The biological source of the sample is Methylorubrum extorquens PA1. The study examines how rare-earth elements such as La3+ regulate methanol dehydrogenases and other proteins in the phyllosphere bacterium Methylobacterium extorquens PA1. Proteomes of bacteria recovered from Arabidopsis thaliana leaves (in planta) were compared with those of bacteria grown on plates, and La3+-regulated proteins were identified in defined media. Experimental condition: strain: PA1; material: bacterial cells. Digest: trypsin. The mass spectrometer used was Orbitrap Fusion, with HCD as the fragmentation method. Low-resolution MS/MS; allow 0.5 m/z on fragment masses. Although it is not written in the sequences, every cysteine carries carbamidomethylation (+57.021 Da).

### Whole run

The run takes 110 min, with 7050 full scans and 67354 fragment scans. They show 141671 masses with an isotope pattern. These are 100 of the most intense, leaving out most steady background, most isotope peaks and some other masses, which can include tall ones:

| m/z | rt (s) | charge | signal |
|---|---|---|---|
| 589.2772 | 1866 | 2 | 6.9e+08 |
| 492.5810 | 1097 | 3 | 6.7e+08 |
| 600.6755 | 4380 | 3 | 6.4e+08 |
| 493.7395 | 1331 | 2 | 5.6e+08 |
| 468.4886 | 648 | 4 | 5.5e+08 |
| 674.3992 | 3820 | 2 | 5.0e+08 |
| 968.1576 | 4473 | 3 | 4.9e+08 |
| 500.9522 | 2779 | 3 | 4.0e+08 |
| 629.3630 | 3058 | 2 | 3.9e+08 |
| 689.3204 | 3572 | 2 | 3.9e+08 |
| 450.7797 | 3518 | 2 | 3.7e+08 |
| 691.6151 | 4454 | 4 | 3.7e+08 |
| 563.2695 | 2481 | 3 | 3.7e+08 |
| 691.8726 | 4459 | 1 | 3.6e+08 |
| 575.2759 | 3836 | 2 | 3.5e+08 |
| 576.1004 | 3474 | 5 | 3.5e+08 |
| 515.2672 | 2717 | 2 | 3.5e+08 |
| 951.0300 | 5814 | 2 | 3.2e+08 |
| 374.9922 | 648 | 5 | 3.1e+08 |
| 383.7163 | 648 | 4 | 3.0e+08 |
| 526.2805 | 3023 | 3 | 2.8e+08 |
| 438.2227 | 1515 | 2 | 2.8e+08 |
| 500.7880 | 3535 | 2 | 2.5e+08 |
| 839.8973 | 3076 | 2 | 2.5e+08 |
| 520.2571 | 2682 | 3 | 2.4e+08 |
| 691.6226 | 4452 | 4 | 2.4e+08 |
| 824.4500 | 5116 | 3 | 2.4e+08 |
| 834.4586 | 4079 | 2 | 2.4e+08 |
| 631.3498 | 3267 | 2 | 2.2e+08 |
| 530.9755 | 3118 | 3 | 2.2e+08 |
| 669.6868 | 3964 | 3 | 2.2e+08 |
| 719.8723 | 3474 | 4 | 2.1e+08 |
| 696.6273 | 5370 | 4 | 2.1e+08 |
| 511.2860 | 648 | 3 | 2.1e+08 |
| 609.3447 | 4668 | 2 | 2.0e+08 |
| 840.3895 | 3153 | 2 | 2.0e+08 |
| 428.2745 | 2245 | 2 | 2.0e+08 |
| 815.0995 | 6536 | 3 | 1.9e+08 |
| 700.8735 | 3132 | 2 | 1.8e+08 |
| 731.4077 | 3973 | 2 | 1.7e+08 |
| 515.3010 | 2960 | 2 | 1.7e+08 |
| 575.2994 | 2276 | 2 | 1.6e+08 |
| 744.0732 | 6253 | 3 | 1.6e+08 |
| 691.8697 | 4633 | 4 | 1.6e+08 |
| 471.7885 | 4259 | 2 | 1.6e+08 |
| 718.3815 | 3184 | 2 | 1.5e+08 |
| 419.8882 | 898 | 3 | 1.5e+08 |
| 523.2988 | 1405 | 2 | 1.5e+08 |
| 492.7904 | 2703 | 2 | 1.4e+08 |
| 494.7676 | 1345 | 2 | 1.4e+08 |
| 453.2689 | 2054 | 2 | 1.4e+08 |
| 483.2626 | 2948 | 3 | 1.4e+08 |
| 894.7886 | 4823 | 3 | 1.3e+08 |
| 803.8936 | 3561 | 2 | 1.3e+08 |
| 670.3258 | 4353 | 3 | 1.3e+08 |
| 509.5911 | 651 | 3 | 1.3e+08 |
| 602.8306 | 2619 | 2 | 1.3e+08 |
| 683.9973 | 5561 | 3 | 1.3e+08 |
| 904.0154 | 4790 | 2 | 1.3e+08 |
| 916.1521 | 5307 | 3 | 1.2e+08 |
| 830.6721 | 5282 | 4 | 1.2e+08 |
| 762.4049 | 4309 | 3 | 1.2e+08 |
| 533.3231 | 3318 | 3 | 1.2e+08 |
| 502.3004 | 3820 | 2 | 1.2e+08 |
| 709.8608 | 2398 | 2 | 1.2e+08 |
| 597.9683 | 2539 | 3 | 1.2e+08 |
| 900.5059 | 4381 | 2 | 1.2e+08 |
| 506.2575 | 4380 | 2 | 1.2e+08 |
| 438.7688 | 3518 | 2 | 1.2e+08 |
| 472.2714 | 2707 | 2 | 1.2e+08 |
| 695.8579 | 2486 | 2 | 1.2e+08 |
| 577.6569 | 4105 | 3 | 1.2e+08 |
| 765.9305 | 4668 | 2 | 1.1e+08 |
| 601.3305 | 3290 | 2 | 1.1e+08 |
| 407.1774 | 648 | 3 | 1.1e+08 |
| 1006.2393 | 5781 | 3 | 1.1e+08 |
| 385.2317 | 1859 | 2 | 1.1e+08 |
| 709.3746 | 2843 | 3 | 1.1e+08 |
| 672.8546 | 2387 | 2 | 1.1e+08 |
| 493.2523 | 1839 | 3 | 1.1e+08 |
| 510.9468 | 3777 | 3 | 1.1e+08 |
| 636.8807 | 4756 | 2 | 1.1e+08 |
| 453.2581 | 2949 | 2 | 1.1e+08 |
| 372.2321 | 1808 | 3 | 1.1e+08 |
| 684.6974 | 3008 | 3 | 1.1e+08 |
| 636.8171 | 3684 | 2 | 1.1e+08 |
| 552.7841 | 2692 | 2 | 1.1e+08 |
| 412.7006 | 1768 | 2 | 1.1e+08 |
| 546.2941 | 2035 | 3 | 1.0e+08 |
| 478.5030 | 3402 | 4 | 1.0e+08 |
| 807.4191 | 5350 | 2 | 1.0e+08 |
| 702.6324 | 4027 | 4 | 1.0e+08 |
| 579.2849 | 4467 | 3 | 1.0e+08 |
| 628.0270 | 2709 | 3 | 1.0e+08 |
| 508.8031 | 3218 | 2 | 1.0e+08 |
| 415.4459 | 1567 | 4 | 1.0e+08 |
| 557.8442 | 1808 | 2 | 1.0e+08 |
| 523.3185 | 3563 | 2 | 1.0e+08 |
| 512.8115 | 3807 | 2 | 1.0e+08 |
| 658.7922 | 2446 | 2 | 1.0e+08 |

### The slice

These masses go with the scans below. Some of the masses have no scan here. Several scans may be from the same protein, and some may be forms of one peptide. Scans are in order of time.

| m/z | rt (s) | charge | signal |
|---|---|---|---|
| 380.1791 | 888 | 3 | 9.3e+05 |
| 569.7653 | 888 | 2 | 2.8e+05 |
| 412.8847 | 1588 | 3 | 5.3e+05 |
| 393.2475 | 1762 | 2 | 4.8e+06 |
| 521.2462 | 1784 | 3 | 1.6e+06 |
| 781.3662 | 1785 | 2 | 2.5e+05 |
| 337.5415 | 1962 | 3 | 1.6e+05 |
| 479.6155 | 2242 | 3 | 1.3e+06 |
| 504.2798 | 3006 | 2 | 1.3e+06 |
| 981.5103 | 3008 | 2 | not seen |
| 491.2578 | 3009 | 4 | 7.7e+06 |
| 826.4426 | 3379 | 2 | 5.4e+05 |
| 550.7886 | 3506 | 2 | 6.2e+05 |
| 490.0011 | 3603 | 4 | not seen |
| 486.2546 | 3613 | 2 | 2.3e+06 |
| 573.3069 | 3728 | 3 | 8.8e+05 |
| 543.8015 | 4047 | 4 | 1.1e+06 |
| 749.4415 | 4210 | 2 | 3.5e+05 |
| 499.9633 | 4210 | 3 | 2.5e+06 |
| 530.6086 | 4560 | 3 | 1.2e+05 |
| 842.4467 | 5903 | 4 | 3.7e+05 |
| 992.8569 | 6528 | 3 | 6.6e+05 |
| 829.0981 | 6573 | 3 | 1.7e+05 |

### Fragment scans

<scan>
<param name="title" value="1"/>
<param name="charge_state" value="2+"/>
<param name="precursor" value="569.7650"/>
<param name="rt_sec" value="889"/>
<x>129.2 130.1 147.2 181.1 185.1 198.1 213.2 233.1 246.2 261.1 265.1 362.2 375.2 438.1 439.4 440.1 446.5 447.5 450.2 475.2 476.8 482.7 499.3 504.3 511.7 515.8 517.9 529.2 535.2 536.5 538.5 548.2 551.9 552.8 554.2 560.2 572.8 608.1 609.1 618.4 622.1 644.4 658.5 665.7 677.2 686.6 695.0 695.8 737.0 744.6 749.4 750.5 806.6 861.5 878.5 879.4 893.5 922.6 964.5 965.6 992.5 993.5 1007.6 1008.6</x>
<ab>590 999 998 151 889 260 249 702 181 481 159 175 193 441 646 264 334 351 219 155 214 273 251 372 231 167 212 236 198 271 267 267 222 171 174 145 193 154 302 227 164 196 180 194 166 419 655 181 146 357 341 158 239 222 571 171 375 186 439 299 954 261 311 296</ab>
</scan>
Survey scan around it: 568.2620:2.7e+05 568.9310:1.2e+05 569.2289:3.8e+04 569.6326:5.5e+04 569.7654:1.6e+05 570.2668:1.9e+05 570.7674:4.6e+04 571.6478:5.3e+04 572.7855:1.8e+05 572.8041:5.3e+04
Hits: {"MEEMRESVK": 0.99}
Ion assignments: 147.2 y1 +K, 246.2 y2 +V, 618.4 y5 +RES, 749.4 y6 +M, 878.5 y7 +E, 440.1 y7(2+), 1007.6 y8 +E, 504.3 y8(2+), 261.1 b2 +ME, 677.2 b5 +EMR, 893.5 b7 +ES, 992.5 b8 +V, 129.2 y1-H2O, 861.5 y7-NH3, 233.1 a2, 362.2 a3, 750.5 y6+i, 879.4 y7+i, 993.5 b8+i

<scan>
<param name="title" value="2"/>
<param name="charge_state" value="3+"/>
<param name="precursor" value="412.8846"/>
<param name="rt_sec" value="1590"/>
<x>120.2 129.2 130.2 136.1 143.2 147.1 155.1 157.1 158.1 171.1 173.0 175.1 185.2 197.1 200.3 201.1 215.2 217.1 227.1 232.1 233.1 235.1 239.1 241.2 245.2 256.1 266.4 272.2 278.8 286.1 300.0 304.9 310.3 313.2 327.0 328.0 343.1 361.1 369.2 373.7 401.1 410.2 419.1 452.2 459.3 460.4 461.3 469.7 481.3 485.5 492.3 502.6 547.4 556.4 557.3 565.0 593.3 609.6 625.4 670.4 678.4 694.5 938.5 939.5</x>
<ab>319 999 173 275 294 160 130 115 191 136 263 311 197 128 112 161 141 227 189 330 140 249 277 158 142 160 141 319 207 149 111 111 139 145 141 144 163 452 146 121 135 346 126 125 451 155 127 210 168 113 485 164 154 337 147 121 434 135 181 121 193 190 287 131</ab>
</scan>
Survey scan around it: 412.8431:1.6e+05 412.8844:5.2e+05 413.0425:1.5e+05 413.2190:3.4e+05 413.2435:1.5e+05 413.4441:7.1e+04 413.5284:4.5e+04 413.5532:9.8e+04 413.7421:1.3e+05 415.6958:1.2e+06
Hits: {"VAKPFTTMEGR": 0.95}
Ion assignments: 175.1 y1 +R, 232.1 y2 +G, 361.1 y3 +E, 492.3 y4 +M, 593.3 y5 +T, 938.5 y8 +PFT, 469.7 y8(2+), 171.1 b2 +VA, 272.2 b5(2+) +KPF, 157.1 y1-H2O, 158.1 y1-NH3, 143.2 a2, 120.2 imm(F), 939.5 y8+i

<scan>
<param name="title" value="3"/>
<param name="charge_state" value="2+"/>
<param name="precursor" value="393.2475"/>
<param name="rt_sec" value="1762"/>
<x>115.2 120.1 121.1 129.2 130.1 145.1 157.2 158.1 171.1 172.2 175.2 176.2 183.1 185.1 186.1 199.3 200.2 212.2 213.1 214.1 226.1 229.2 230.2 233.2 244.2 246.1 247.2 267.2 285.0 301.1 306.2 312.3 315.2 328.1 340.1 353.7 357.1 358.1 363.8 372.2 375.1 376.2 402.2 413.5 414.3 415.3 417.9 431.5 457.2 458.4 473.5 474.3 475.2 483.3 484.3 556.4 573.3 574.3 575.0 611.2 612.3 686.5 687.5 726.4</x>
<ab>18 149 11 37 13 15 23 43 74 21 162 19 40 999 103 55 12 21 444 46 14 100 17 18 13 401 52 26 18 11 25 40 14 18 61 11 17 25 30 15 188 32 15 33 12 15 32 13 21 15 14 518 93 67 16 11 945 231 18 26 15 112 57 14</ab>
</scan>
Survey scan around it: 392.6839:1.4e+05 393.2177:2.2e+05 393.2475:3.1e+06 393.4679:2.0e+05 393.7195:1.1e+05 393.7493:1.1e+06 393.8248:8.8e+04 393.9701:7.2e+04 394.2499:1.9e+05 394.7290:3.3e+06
Hits: {"VLVVEAR": 0.98}
Ion assignments: 175.2 y1 +R, 246.1 y2 +A, 375.1 y3 +E, 474.3 y4 +V, 573.3 y5 +V, 686.5 y6 +L, 213.1 b2 +VL, 312.3 b3 +V, 611.2 b6 +VEA, 157.2 y1-H2O, 158.1 y1-NH3, 229.2 y2-NH3, 358.1 y3-NH3, 457.2 y4-NH3, 185.1 a2, 376.2 y3+i, 475.2 y4+i, 574.3 y5+i, 687.5 y6+i

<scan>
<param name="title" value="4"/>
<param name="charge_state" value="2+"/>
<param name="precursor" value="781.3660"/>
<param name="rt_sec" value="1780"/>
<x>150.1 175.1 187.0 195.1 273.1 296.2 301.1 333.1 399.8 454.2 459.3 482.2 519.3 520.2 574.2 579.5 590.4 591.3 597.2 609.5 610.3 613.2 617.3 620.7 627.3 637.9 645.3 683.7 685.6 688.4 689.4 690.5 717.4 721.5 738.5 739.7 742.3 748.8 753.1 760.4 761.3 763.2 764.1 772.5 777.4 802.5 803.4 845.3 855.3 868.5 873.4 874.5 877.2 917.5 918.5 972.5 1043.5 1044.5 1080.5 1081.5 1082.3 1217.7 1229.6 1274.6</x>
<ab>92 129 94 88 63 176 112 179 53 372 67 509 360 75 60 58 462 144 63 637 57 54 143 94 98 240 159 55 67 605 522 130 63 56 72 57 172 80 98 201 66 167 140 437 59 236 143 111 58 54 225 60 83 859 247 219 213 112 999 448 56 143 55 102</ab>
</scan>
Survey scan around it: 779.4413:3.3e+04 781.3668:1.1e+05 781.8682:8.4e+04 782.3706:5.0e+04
Hits: {"GETGHYDIVAGESAR": 0.99}
Ion assignments: 175.1 y1 +R, 333.1 y3 +SA, 519.3 y5 +GE, 590.4 y6 +A, 689.4 y7 +V, 802.5 y8 +I, 917.5 y9 +D, 459.3 y9(2+), 1080.5 y10 +Y, 1217.7 y11 +H, 609.5 y11(2+), 1274.6 y12 +G, 637.9 y12(2+), 688.4 y13(2+) +T, 753.1 y14(2+) +E, 187.0 b2 +GE, 482.2 b5 +TGH, 645.3 b6 +Y, 760.4 b7 +D, 873.4 b8 +I, 972.5 b9 +V, 1043.5 b10 +A, 1229.6 b12 +GE, 627.3 b6-H2O, 742.3 b7-H2O, 855.3 b8-H2O, 454.2 a5, 617.3 a6, 772.5 prec-H2O(2+), 520.2 y5+i, 591.3 y6+i, 690.5 y7+i, 761.3 b7+i, 803.4 y8+i, 874.5 b8+i, 918.5 y9+i, 1044.5 b10+i, 1081.5 y10+i

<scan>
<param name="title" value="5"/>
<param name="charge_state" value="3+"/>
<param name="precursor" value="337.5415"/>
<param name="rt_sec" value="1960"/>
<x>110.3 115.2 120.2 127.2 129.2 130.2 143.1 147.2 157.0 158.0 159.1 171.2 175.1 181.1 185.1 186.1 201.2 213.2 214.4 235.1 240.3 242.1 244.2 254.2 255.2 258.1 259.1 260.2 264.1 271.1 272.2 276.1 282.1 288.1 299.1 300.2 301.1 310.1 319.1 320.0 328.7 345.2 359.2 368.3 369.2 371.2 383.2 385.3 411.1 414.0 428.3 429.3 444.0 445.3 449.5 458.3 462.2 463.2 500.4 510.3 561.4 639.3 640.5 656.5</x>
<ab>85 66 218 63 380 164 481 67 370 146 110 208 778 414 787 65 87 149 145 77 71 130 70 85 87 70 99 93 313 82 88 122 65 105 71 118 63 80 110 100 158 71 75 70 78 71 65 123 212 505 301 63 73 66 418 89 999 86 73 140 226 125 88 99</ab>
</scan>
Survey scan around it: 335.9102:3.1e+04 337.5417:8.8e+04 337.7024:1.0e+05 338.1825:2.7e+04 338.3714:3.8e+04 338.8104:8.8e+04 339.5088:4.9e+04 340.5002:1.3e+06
Hits: {"LAGIEVPRR": 0.99}
Ion assignments: 175.1 y1 +R, 428.3 y3 +PR, 264.1 y4(2+) +V, 656.5 y5 +E, 328.7 y5(2+), 385.3 y6(2+) +I, 414.0 y7(2+) +G, 449.5 y8(2+) +A, 300.2 y8(3+), 185.1 b2 +LA, 242.1 b3 +G, 157.0 a2 or y1-H2O, 429.3 y3+i

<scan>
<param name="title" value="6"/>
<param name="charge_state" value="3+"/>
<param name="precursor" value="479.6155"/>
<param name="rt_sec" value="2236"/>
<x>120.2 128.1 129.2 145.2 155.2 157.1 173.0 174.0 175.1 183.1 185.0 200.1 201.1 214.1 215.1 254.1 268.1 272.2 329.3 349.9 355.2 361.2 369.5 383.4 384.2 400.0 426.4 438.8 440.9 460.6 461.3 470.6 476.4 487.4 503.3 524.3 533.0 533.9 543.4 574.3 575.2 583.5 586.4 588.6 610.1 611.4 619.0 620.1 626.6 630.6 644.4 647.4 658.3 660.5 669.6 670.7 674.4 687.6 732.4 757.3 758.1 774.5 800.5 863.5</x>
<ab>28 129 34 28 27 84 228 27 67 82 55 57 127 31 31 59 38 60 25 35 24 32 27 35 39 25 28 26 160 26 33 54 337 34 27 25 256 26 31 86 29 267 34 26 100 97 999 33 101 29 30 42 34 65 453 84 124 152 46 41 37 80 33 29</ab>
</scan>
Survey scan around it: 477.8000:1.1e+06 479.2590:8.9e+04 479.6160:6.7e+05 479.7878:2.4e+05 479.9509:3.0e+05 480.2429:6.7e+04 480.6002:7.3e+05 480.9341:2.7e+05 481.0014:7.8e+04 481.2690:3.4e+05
Hits: {"VTATLALRPNPAGR": 0.99}
Ion assignments: 175.1 y1 +R, 611.4 y6, 384.2 y7(2+) +R, 440.9 y8(2+) +L, 476.4 y9(2+) +A, 533.0 y10(2+) +L, 583.5 y11(2+) +T, 619.0 y12(2+) +A, 669.6 y13(2+) +T, 201.1 b2 +VT, 272.2 b3 +A, 157.1 y1-H2O, 215.1 y2-NH3, 574.3 y11-H2O(2+), 610.1 y12-H2O(2+), 183.1 b2-H2O, 254.1 b3-H2O, 355.2 b4-H2O

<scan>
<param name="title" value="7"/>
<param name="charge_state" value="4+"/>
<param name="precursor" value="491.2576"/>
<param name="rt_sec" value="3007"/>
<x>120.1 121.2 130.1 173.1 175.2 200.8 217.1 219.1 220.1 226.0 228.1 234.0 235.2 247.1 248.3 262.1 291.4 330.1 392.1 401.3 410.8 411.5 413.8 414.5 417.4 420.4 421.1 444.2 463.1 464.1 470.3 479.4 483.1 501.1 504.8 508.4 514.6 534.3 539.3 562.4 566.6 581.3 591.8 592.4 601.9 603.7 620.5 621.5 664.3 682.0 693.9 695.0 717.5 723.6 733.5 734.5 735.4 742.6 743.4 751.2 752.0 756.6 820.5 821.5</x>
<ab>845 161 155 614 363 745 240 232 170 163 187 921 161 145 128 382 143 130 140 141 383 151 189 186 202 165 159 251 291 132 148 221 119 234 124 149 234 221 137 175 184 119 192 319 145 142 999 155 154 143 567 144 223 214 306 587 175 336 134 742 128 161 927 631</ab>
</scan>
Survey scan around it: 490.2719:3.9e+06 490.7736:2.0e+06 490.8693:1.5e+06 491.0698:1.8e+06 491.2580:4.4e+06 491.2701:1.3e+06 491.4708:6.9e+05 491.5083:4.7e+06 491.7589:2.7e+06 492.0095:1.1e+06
Hits: {"NFSINFGPQHPAAHGVLR": 0.99}
Ion assignments: 175.2 y1 +R, 581.3 y5, 820.5 y8 +PAA, 410.8 y8(2+), 479.4 y9(2+) +H, 591.8 y11(2+) +PQ, 693.9 y13(2+) +FG, 751.2 y14(2+) +N, 262.1 b2 +NF, 234.0 a2, 444.2 y4 or b4-H2O, 620.5 y12(2+) or b11(2+), 120.1 imm(F), 821.5 y8+i

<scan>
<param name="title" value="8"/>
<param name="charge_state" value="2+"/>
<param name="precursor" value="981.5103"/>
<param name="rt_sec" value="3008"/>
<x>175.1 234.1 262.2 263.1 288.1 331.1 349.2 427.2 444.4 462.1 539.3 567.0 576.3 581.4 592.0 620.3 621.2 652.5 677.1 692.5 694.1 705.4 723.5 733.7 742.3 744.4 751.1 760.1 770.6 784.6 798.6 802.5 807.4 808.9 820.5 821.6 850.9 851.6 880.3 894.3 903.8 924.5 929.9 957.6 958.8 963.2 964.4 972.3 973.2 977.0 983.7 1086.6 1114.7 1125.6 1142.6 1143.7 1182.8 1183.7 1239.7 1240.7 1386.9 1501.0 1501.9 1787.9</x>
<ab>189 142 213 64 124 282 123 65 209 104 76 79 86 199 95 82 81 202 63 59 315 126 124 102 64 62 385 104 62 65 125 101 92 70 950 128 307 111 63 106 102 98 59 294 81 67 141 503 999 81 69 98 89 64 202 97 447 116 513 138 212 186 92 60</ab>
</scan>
Same neutral mass as scan 7, at another charge and at about the same time. Recurring here: that scan's b2, y1, y5, y8, y11(2+), y13(2+) and y14(2+).
Hits: {"NFSINFGPQHPAAHGVLR": 0.99}
Ion assignments: 175.1 y1 +R, 288.1 y2 +L, 444.4 y4 +GV, 581.4 y5 +H, 652.5 y6 +A, 820.5 y8 +PA, 957.6 y9 +H, 1182.8 y11 +PQ, 592.0 y11(2+), 1239.7 y12 +G, 1386.9 y13 +F, 694.1 y13(2+), 1501.0 y14 +N, 751.1 y14(2+), 807.4 y15(2+) +I, 850.9 y16(2+) +S, 924.5 y17(2+) +F, 262.2 b2 +NF, 349.2 b3 +S, 462.1 b4 +I, 576.3 b5 +N, 1142.6 b10, 760.1 b14(2+), 1787.9 b17 +GVL, 427.2 y4-NH3, 802.5 y8-H2O, 331.1 b3-H2O, 1125.6 b10-NH3, 234.1 a2, 1114.7 a10, 620.3 y12(2+) or b11(2+), 705.4 b6-H2O or y7-H2O, 723.5 y7 or b6, 972.3 prec-H2O(2+), 821.6 y8+i, 1143.7 b10+i, 1183.7 y11+i, 1240.7 y12+i, 1501.9 y14+i

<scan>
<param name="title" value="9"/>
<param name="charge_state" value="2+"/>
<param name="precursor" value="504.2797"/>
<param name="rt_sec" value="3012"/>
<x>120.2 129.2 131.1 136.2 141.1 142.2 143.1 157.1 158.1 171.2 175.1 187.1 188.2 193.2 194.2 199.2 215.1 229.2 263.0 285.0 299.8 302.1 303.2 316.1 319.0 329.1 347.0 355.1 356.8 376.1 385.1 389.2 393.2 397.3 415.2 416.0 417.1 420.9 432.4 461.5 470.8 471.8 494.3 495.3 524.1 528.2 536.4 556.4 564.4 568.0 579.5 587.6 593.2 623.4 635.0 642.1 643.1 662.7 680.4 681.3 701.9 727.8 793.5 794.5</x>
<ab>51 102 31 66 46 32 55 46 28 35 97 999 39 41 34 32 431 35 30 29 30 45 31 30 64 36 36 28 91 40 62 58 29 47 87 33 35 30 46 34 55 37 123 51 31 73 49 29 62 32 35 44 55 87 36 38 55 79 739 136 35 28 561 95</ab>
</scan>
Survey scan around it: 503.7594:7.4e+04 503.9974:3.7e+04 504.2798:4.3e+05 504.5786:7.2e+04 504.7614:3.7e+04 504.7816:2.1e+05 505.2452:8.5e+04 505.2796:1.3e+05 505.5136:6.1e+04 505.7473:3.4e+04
Hits: {"TLIGETAFR": 0.99}
Ion assignments: 175.1 y1 +R, 393.2 y3 +AF, 494.3 y4 +T, 623.4 y5 +E, 680.4 y6 +G, 793.5 y7 +I, 215.1 b2 +TL, 157.1 y1-H2O, 187.1 a2, 681.3 y6+i, 794.5 y7+i

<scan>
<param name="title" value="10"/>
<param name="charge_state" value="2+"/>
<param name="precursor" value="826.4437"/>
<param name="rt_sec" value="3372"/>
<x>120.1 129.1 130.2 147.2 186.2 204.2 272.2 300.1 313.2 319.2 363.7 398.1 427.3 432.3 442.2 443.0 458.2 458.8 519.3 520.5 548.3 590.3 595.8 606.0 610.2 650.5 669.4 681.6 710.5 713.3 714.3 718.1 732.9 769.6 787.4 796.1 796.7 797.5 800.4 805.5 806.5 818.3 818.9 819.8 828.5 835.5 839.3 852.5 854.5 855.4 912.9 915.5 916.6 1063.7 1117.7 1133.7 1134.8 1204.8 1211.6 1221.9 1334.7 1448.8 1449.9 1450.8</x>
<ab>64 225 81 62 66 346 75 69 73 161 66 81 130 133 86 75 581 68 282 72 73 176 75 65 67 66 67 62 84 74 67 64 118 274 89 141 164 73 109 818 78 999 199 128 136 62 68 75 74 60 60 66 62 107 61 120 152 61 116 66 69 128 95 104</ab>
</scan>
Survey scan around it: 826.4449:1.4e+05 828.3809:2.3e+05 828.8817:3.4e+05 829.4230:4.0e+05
Hits: {"(carb)-LREPAGQGPIASIDGK": 0.65, "none of these": 0.35}
Ion assignments: 147.2 y1 +K, 204.2 y2 +G, 319.2 y3 +D, 432.3 y4 +I, 519.3 y5 +S, 590.3 y6 +A, 800.4 y8 +PI, 606.0 y13(2+), 313.2 b2 +(carb)-LR, 442.2 b3 +E, 610.2 b5 +PA, 852.5 b8 +GQG, 1133.7 b11 +PIA, 1448.8 b14 +SID, 186.2 y2-H2O, 548.3 y12-H2O(2+), 835.5 b8-NH3, 129.1 a1 or y1-H2O, 818.3 prec-NH3(2+), 1449.9 b14+i

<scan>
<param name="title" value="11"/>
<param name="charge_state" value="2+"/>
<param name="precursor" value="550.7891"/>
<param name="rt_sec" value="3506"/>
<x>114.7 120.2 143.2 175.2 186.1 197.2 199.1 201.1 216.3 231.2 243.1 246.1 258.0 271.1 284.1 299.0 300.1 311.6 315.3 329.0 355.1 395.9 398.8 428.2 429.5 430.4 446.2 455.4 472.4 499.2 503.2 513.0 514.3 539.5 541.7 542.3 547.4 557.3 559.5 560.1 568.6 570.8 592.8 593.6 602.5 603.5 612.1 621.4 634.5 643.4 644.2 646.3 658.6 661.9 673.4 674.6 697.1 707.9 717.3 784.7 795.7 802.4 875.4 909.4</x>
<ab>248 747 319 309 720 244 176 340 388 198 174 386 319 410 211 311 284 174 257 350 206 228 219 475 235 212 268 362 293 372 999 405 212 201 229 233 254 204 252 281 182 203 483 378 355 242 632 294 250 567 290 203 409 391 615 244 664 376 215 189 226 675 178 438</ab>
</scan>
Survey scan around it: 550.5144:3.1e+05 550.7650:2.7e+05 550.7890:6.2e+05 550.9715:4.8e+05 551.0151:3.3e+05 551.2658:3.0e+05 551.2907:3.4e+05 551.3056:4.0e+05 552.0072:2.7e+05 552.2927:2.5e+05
Hits: {"(carb)-AAIEAVGAEAR": 0.90}
Ion assignments: 175.2 y1 +R, 246.1 y2 +A, 446.2 y4 +AE, 503.2 y5 +G, 602.5 y6 +V, 673.4 y7 +A, 802.4 y8 +E, 186.1 b2 +(carb)-AA, 428.2 b4 +IE, 499.2 b5 +A, 271.1 a3, 541.7 prec-H2O(2+), 674.6 y7+i

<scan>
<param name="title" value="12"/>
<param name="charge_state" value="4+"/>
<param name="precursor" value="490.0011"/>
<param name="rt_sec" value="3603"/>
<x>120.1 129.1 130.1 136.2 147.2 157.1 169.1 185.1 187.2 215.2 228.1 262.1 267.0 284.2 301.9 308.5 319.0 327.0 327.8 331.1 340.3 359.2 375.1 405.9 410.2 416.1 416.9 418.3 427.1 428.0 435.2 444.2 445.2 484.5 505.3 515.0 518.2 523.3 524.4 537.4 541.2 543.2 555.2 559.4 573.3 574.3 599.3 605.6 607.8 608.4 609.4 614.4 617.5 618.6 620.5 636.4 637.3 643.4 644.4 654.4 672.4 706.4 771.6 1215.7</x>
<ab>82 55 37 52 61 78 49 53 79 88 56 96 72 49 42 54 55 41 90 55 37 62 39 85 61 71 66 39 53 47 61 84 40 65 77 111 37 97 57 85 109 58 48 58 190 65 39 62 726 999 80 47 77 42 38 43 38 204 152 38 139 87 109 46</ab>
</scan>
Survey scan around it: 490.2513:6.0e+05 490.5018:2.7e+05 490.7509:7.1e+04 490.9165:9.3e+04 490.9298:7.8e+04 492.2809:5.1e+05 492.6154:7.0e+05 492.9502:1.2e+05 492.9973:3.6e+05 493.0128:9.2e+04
Hits: no reliable match

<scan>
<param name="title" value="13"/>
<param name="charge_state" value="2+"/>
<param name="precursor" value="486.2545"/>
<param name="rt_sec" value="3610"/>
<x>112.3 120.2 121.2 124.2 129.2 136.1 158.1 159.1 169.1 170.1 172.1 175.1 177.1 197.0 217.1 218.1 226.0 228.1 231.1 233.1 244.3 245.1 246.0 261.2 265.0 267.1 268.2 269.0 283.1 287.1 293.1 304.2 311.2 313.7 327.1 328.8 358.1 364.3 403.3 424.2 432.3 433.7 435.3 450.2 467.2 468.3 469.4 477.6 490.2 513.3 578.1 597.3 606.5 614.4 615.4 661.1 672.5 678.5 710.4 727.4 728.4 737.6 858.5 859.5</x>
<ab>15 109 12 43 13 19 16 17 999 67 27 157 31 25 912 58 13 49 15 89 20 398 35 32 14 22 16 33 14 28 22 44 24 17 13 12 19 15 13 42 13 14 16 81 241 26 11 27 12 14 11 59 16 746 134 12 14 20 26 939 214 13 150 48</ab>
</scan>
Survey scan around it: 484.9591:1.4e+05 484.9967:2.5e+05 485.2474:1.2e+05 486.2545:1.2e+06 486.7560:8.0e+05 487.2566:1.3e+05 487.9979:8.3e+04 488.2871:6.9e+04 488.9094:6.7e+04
Hits: {"LMIFYER": 0.99}
Ion assignments: 175.1 y1 +R, 304.2 y2 +E, 467.2 y3 +Y, 614.4 y4 +F, 727.4 y5 +I, 858.5 y6 +M, 245.1 b2 +LM, 287.1 y2-NH3, 450.2 y3-NH3, 597.3 y4-NH3, 710.4 y5-NH3, 228.1 b2-NH3, 217.1 a2, 120.2 imm(F), 468.3 y3+i, 615.4 y4+i, 728.4 y5+i, 859.5 y6+i

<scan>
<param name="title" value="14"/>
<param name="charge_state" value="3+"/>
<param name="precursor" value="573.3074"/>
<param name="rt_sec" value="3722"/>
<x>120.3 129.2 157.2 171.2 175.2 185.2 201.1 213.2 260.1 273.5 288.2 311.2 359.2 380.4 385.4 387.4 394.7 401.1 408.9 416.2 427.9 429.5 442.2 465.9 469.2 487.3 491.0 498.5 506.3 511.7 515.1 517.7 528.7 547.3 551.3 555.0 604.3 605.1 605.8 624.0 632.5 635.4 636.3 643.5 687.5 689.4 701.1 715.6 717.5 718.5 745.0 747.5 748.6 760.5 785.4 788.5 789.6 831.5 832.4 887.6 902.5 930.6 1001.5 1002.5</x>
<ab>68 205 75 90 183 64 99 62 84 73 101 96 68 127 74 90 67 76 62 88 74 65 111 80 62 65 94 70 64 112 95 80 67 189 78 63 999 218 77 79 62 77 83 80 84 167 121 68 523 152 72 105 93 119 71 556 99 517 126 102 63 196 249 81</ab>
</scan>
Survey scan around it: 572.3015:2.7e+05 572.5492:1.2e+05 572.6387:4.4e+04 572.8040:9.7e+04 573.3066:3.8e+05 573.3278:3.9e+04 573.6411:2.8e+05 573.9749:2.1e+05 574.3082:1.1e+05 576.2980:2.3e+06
Hits: {"KAGGPYDAAVALGCVIR": 0.99}
Ion assignments: 175.2 y1 +R, 288.2 y2 +I, 387.4 y3 +V, 547.3 y4 +C, 604.3 y5 +G, 717.5 y6 +L, 788.5 y7 +A, 887.6 y8 +V, 129.2 b3(2+) +KAG, 689.4 b7, 760.5 b8 +A, 831.5 b9 +A, 416.2 b9(2+), 930.6 b10 +V, 465.9 b10(2+), 1001.5 b11 +A, 157.2 y1-H2O, 605.1 y5+i, 718.5 y6+i, 789.6 y7+i, 832.4 b9+i, 1002.5 b11+i

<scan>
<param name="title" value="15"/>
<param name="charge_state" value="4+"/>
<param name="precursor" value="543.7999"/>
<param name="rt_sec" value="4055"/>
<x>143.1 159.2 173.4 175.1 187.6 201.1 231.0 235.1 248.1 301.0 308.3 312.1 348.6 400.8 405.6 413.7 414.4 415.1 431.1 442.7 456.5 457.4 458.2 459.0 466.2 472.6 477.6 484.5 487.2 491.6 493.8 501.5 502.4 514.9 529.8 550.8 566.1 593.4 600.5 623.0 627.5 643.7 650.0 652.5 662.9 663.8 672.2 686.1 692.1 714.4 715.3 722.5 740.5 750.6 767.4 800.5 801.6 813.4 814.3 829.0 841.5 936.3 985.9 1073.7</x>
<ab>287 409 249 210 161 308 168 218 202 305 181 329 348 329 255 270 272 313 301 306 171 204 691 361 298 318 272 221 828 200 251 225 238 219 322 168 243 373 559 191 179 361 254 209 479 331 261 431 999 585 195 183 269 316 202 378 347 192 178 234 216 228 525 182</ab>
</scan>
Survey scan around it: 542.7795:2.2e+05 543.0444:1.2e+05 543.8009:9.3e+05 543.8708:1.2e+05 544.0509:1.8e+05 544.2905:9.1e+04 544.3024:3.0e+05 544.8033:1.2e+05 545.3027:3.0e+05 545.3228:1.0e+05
Hits: {"VSDMNKGGGAAEAALSLLAIKR": 0.99}
Ion assignments: 175.1 y1 +R, 487.2 y4 +AIK, 600.5 y5 +L, 800.5 y7 +SL, 400.8 y7(2+), 457.4 y8(2+) +L, 593.4 y11(2+) +EAA, 813.4 y17(2+), 936.3 y19(2+) +MN, 662.9 y20(3+) +D, 159.2 a2, 692.1 y21(3+) or y14(2+)

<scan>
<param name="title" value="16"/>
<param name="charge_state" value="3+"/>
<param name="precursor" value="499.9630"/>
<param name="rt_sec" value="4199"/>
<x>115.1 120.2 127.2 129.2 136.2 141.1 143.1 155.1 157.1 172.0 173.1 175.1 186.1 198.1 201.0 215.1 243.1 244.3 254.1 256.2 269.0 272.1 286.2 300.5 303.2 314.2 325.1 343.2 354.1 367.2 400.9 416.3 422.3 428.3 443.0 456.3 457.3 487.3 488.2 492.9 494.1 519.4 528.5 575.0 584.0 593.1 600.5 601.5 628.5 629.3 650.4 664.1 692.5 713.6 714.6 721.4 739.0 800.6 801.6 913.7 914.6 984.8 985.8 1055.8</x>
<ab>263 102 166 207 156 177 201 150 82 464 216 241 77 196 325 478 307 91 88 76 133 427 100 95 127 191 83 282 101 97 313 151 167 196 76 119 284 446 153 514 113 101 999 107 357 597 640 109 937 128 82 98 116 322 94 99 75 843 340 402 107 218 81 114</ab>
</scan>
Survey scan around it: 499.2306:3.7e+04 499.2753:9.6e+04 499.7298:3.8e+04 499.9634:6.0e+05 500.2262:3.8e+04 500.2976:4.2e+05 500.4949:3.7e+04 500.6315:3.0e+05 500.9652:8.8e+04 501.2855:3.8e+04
Compared with scan 15, this peptide measures about 674.30 Da lighter. The peaks in common include scan 15's y1, y4, y5, y7, y7(2+), y8(2+) and y11(2+).
Hits: {"GGGAAEAALSLLAIKR": 0.99}
Ion assignments: 175.1 y1 +R, 303.2 y2 +K, 416.3 y3 +I, 487.3 y4 +A, 600.5 y5 +L, 713.6 y6 +L, 800.6 y7 +S, 400.9 y7(2+), 913.7 y8 +L, 457.3 y8(2+), 984.8 y9 +A, 492.9 y9(2+), 1055.8 y10 +A, 528.5 y10(2+), 593.1 y11(2+) +E, 628.5 y12(2+) +A, 664.1 y13(2+) +A, 443.0 y13(3+), 692.5 y14(2+) +G, 721.4 y15(2+) +G, 115.1 b2 +GG, 172.0 b3 +G, 243.1 b4 +A, 314.2 b5 +A, 519.4 y10-H2O(2+), 286.2 y2-NH3 or a5, 488.2 y4+i, 601.5 y5+i, 714.6 y6+i, 801.6 y7+i, 914.6 y8+i, 985.8 y9+i

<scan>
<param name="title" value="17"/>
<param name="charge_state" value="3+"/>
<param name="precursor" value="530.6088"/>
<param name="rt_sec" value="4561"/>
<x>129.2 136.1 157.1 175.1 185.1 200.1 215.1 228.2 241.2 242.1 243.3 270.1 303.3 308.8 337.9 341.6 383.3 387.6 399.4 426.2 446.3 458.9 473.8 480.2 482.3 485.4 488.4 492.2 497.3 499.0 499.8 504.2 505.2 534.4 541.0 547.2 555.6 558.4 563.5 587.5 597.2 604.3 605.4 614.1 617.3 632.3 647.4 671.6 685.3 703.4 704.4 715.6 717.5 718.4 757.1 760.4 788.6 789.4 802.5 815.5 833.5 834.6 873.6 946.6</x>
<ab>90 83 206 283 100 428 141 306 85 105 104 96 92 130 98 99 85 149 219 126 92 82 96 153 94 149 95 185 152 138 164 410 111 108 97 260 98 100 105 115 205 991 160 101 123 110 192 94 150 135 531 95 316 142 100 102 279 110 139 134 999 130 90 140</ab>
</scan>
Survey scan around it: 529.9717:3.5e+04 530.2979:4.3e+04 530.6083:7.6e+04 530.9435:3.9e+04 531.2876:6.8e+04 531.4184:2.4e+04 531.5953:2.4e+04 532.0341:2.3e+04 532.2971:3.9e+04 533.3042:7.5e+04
Against scan 14, this peptide measures about 128.10 Da lighter. Recurring here: that scan's y1, y4, y5, y6 and y7. Moved by the same mass: scan 14's b8 to 632.3 (b7 here), b9 to 703.4 (b8 here), b10 to 802.5 (b9 here), b11 to 873.6 (b10 here).
Hits: {"AGGPYDAAVALGCVIR": 0.99}
Ion assignments: 175.1 y1 +R, 547.2 y4 +CVI, 604.3 y5 +G, 717.5 y6 +L, 788.6 y7 +A, 480.2 y9(2+) +AV, 129.2 b2 +AG, 446.3 b5 +GPY, 632.3 b7 +DA, 703.4 b8 +A, 802.5 b9 +V, 873.6 b10 +A, 157.1 y1-H2O, 136.1 imm(Y), 605.4 y5+i, 718.4 y6+i, 789.4 y7+i

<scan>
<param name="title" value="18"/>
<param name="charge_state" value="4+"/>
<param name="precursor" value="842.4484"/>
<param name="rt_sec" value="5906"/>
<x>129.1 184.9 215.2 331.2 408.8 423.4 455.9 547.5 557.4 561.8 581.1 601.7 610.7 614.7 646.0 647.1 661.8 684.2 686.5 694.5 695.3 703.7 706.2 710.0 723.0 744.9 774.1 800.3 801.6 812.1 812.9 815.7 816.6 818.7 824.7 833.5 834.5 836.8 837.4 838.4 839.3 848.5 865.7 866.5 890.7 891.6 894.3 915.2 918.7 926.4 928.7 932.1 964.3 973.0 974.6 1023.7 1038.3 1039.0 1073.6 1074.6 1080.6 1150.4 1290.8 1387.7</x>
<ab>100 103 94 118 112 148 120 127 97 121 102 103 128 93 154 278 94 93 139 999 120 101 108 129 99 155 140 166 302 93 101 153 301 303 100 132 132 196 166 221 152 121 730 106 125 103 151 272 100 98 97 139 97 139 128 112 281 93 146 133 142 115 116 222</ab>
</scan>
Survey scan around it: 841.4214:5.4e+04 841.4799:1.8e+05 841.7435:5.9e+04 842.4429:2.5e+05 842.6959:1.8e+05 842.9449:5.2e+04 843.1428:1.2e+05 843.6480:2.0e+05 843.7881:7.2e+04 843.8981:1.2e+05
Hits: {"LLSHLLNVTTQAMDVGALTPPLWGFEEREK with an M+1 precursor": 0.98}
Ion assignments: 837.4 y6, 894.3 y7 +G, 1080.6 y8 +W, 1290.8 y10 +PL, 646.0 y10(2+), 1387.7 y11 +P, 694.5 y11(2+), 744.9 y12(2+) +T, 801.6 y13(2+) +L, 865.7 y15(2+) +GA, 915.2 y16(2+) +V, 1038.3 y18(2+) +MD, 1073.6 y19(2+) +A, 890.7 b8, 818.7 b15(2+), 1039.0 b20(2+), 129.1 y1-H2O, 974.6 b9-NH3, 973.0 y17(2+) or y26(3+)

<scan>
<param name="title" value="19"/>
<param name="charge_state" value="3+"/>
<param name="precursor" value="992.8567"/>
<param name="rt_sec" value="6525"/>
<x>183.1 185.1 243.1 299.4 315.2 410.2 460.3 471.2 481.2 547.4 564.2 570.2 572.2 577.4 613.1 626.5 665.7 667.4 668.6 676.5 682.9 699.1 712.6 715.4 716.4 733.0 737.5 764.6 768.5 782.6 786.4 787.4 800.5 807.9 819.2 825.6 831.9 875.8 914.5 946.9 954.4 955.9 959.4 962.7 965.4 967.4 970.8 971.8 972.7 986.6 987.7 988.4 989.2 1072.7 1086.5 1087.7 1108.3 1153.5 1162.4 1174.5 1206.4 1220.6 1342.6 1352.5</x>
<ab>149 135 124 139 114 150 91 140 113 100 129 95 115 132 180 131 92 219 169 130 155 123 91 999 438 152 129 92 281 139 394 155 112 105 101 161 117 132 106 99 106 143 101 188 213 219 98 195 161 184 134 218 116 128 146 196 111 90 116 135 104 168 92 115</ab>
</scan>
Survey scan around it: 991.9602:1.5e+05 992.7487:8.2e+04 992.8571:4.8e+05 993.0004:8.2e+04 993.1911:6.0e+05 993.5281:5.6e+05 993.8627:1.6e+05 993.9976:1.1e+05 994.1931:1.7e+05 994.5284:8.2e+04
Hits: {"AGAPLVLDGDDLTLLALELDGQAPASDAVR": 0.90}
Ion assignments: 460.3 y4, 547.4 y5 +S, 715.4 y7 +PA, 786.4 y8 +A, 914.5 y9 +Q, 1086.5 y11 +DG, 410.2 b5, 737.5 b8 +VLD, 733.0 b15(2+), 1352.5 b28(2+), 954.4 y10-NH3, 1220.6 b13-H2O, 768.5 b16(2+) or y8-H2O, 716.4 y7+i, 787.4 y8+i

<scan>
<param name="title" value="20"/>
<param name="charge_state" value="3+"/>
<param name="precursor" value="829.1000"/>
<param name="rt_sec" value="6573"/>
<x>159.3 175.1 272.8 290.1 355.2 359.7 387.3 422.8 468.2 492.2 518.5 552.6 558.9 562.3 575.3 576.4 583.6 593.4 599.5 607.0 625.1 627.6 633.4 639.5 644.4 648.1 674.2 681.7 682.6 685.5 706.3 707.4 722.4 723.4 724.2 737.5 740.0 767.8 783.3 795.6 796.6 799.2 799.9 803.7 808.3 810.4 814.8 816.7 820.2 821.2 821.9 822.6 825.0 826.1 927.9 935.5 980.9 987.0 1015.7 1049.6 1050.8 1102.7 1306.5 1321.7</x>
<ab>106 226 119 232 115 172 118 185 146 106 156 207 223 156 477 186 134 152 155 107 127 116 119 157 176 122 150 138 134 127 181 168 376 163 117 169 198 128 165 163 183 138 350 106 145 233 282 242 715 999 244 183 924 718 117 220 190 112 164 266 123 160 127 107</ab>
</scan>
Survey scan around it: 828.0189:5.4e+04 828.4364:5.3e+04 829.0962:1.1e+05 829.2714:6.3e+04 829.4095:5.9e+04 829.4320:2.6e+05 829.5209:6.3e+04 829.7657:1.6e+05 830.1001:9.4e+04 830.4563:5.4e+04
Hits: {"GHLLADVSCVLGTLDIVFGEVDR": 0.99}
Ion assignments: 175.1 y1 +R, 290.1 y2 +D, 575.3 y5 +GEV, 722.4 y6 +F, 821.2 y7 +V, 1049.6 y9 +DI, 492.2 b5, 706.3 b7 +DV, 583.6 b11(2+), 576.4 y5+i, 723.4 y6+i, 1050.8 y9+i

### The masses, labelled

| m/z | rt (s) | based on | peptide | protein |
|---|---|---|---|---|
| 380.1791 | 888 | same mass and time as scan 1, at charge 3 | MEEMRESVK | nuoD |
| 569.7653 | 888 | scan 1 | MEEMRESVK | nuoD |
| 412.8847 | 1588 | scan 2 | VAKPFTTMEGR | Aminopeptidase N (B7L0D4) |
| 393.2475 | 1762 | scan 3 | VLVVEAR | ribH |
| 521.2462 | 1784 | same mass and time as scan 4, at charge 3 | GETGHYDIVAGESAR | ribH |
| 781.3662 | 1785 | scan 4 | GETGHYDIVAGESAR | ribH |
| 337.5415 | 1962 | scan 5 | LAGIEVPRR | nuoD |
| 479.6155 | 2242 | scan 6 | VTATLALRPNPAGR | Aminopeptidase N (B7L0D4) |
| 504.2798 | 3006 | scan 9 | TLIGETAFR | Aminopeptidase N (B7L0D4) |
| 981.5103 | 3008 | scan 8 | NFSINFGPQHPAAHGVLR | nuoD |
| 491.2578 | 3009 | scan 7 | NFSINFGPQHPAAHGVLR | nuoD |
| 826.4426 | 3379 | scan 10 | (carb)-LREPAGQGPIASIDGK (uncertain) | nuoD, if the peptide is right |
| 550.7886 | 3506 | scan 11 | (carb)-AAIEAVGAEAR | ribH |
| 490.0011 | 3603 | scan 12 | unassigned | - |
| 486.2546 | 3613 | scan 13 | LMIFYER | nuoD |
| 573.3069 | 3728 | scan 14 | KAGGPYDAAVALGCVIR | ribH |
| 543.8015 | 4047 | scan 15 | VSDMNKGGGAAEAALSLLAIKR | ribH |
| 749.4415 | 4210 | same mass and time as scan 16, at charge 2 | GGGAAEAALSLLAIKR | ribH |
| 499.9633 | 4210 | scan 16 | GGGAAEAALSLLAIKR | ribH |
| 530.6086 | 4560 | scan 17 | AGGPYDAAVALGCVIR | ribH |
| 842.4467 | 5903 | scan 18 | LLSHLLNVTTQAMDVGALTPPLWGFEEREK with an M+1 precursor | nuoD |
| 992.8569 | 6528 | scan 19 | AGAPLVLDGDDLTLLALELDGQAPASDAVR | Aminopeptidase N (B7L0D4) |
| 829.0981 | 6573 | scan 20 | GHLLADVSCVLGTLDIVFGEVDR | nuoD |

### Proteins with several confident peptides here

- Scans 1, 5, 7, 8, 13, 18 and 20: 6 peptides of NADH-quinone oxidoreductase subunit D (nuoD, A9W1N0, Methylorubrum extorquens). These scans cover residues 8-25, 87-95, 109-145, 263-271 and 374-396 of its 396 residues. Scan 10 may belong here too.
- Scans 2, 6, 9 and 19: 4 peptides of Aminopeptidase N (Mchl_0476, B7L0D4, Methylorubrum extorquens). These scans cover residues 37-80, 204-214 and 400-408 of its 878 residues.
- Scans 3, 4, 11, 14, 15, 16 and 17: 7 peptides of 6,7-dimethyl-8-ribityllumazine synthase (ribH, A9VYV8, Methylorubrum extorquens). These scans cover residues 27-33, 48-58, 81-112 and 144-165 of its 173 residues.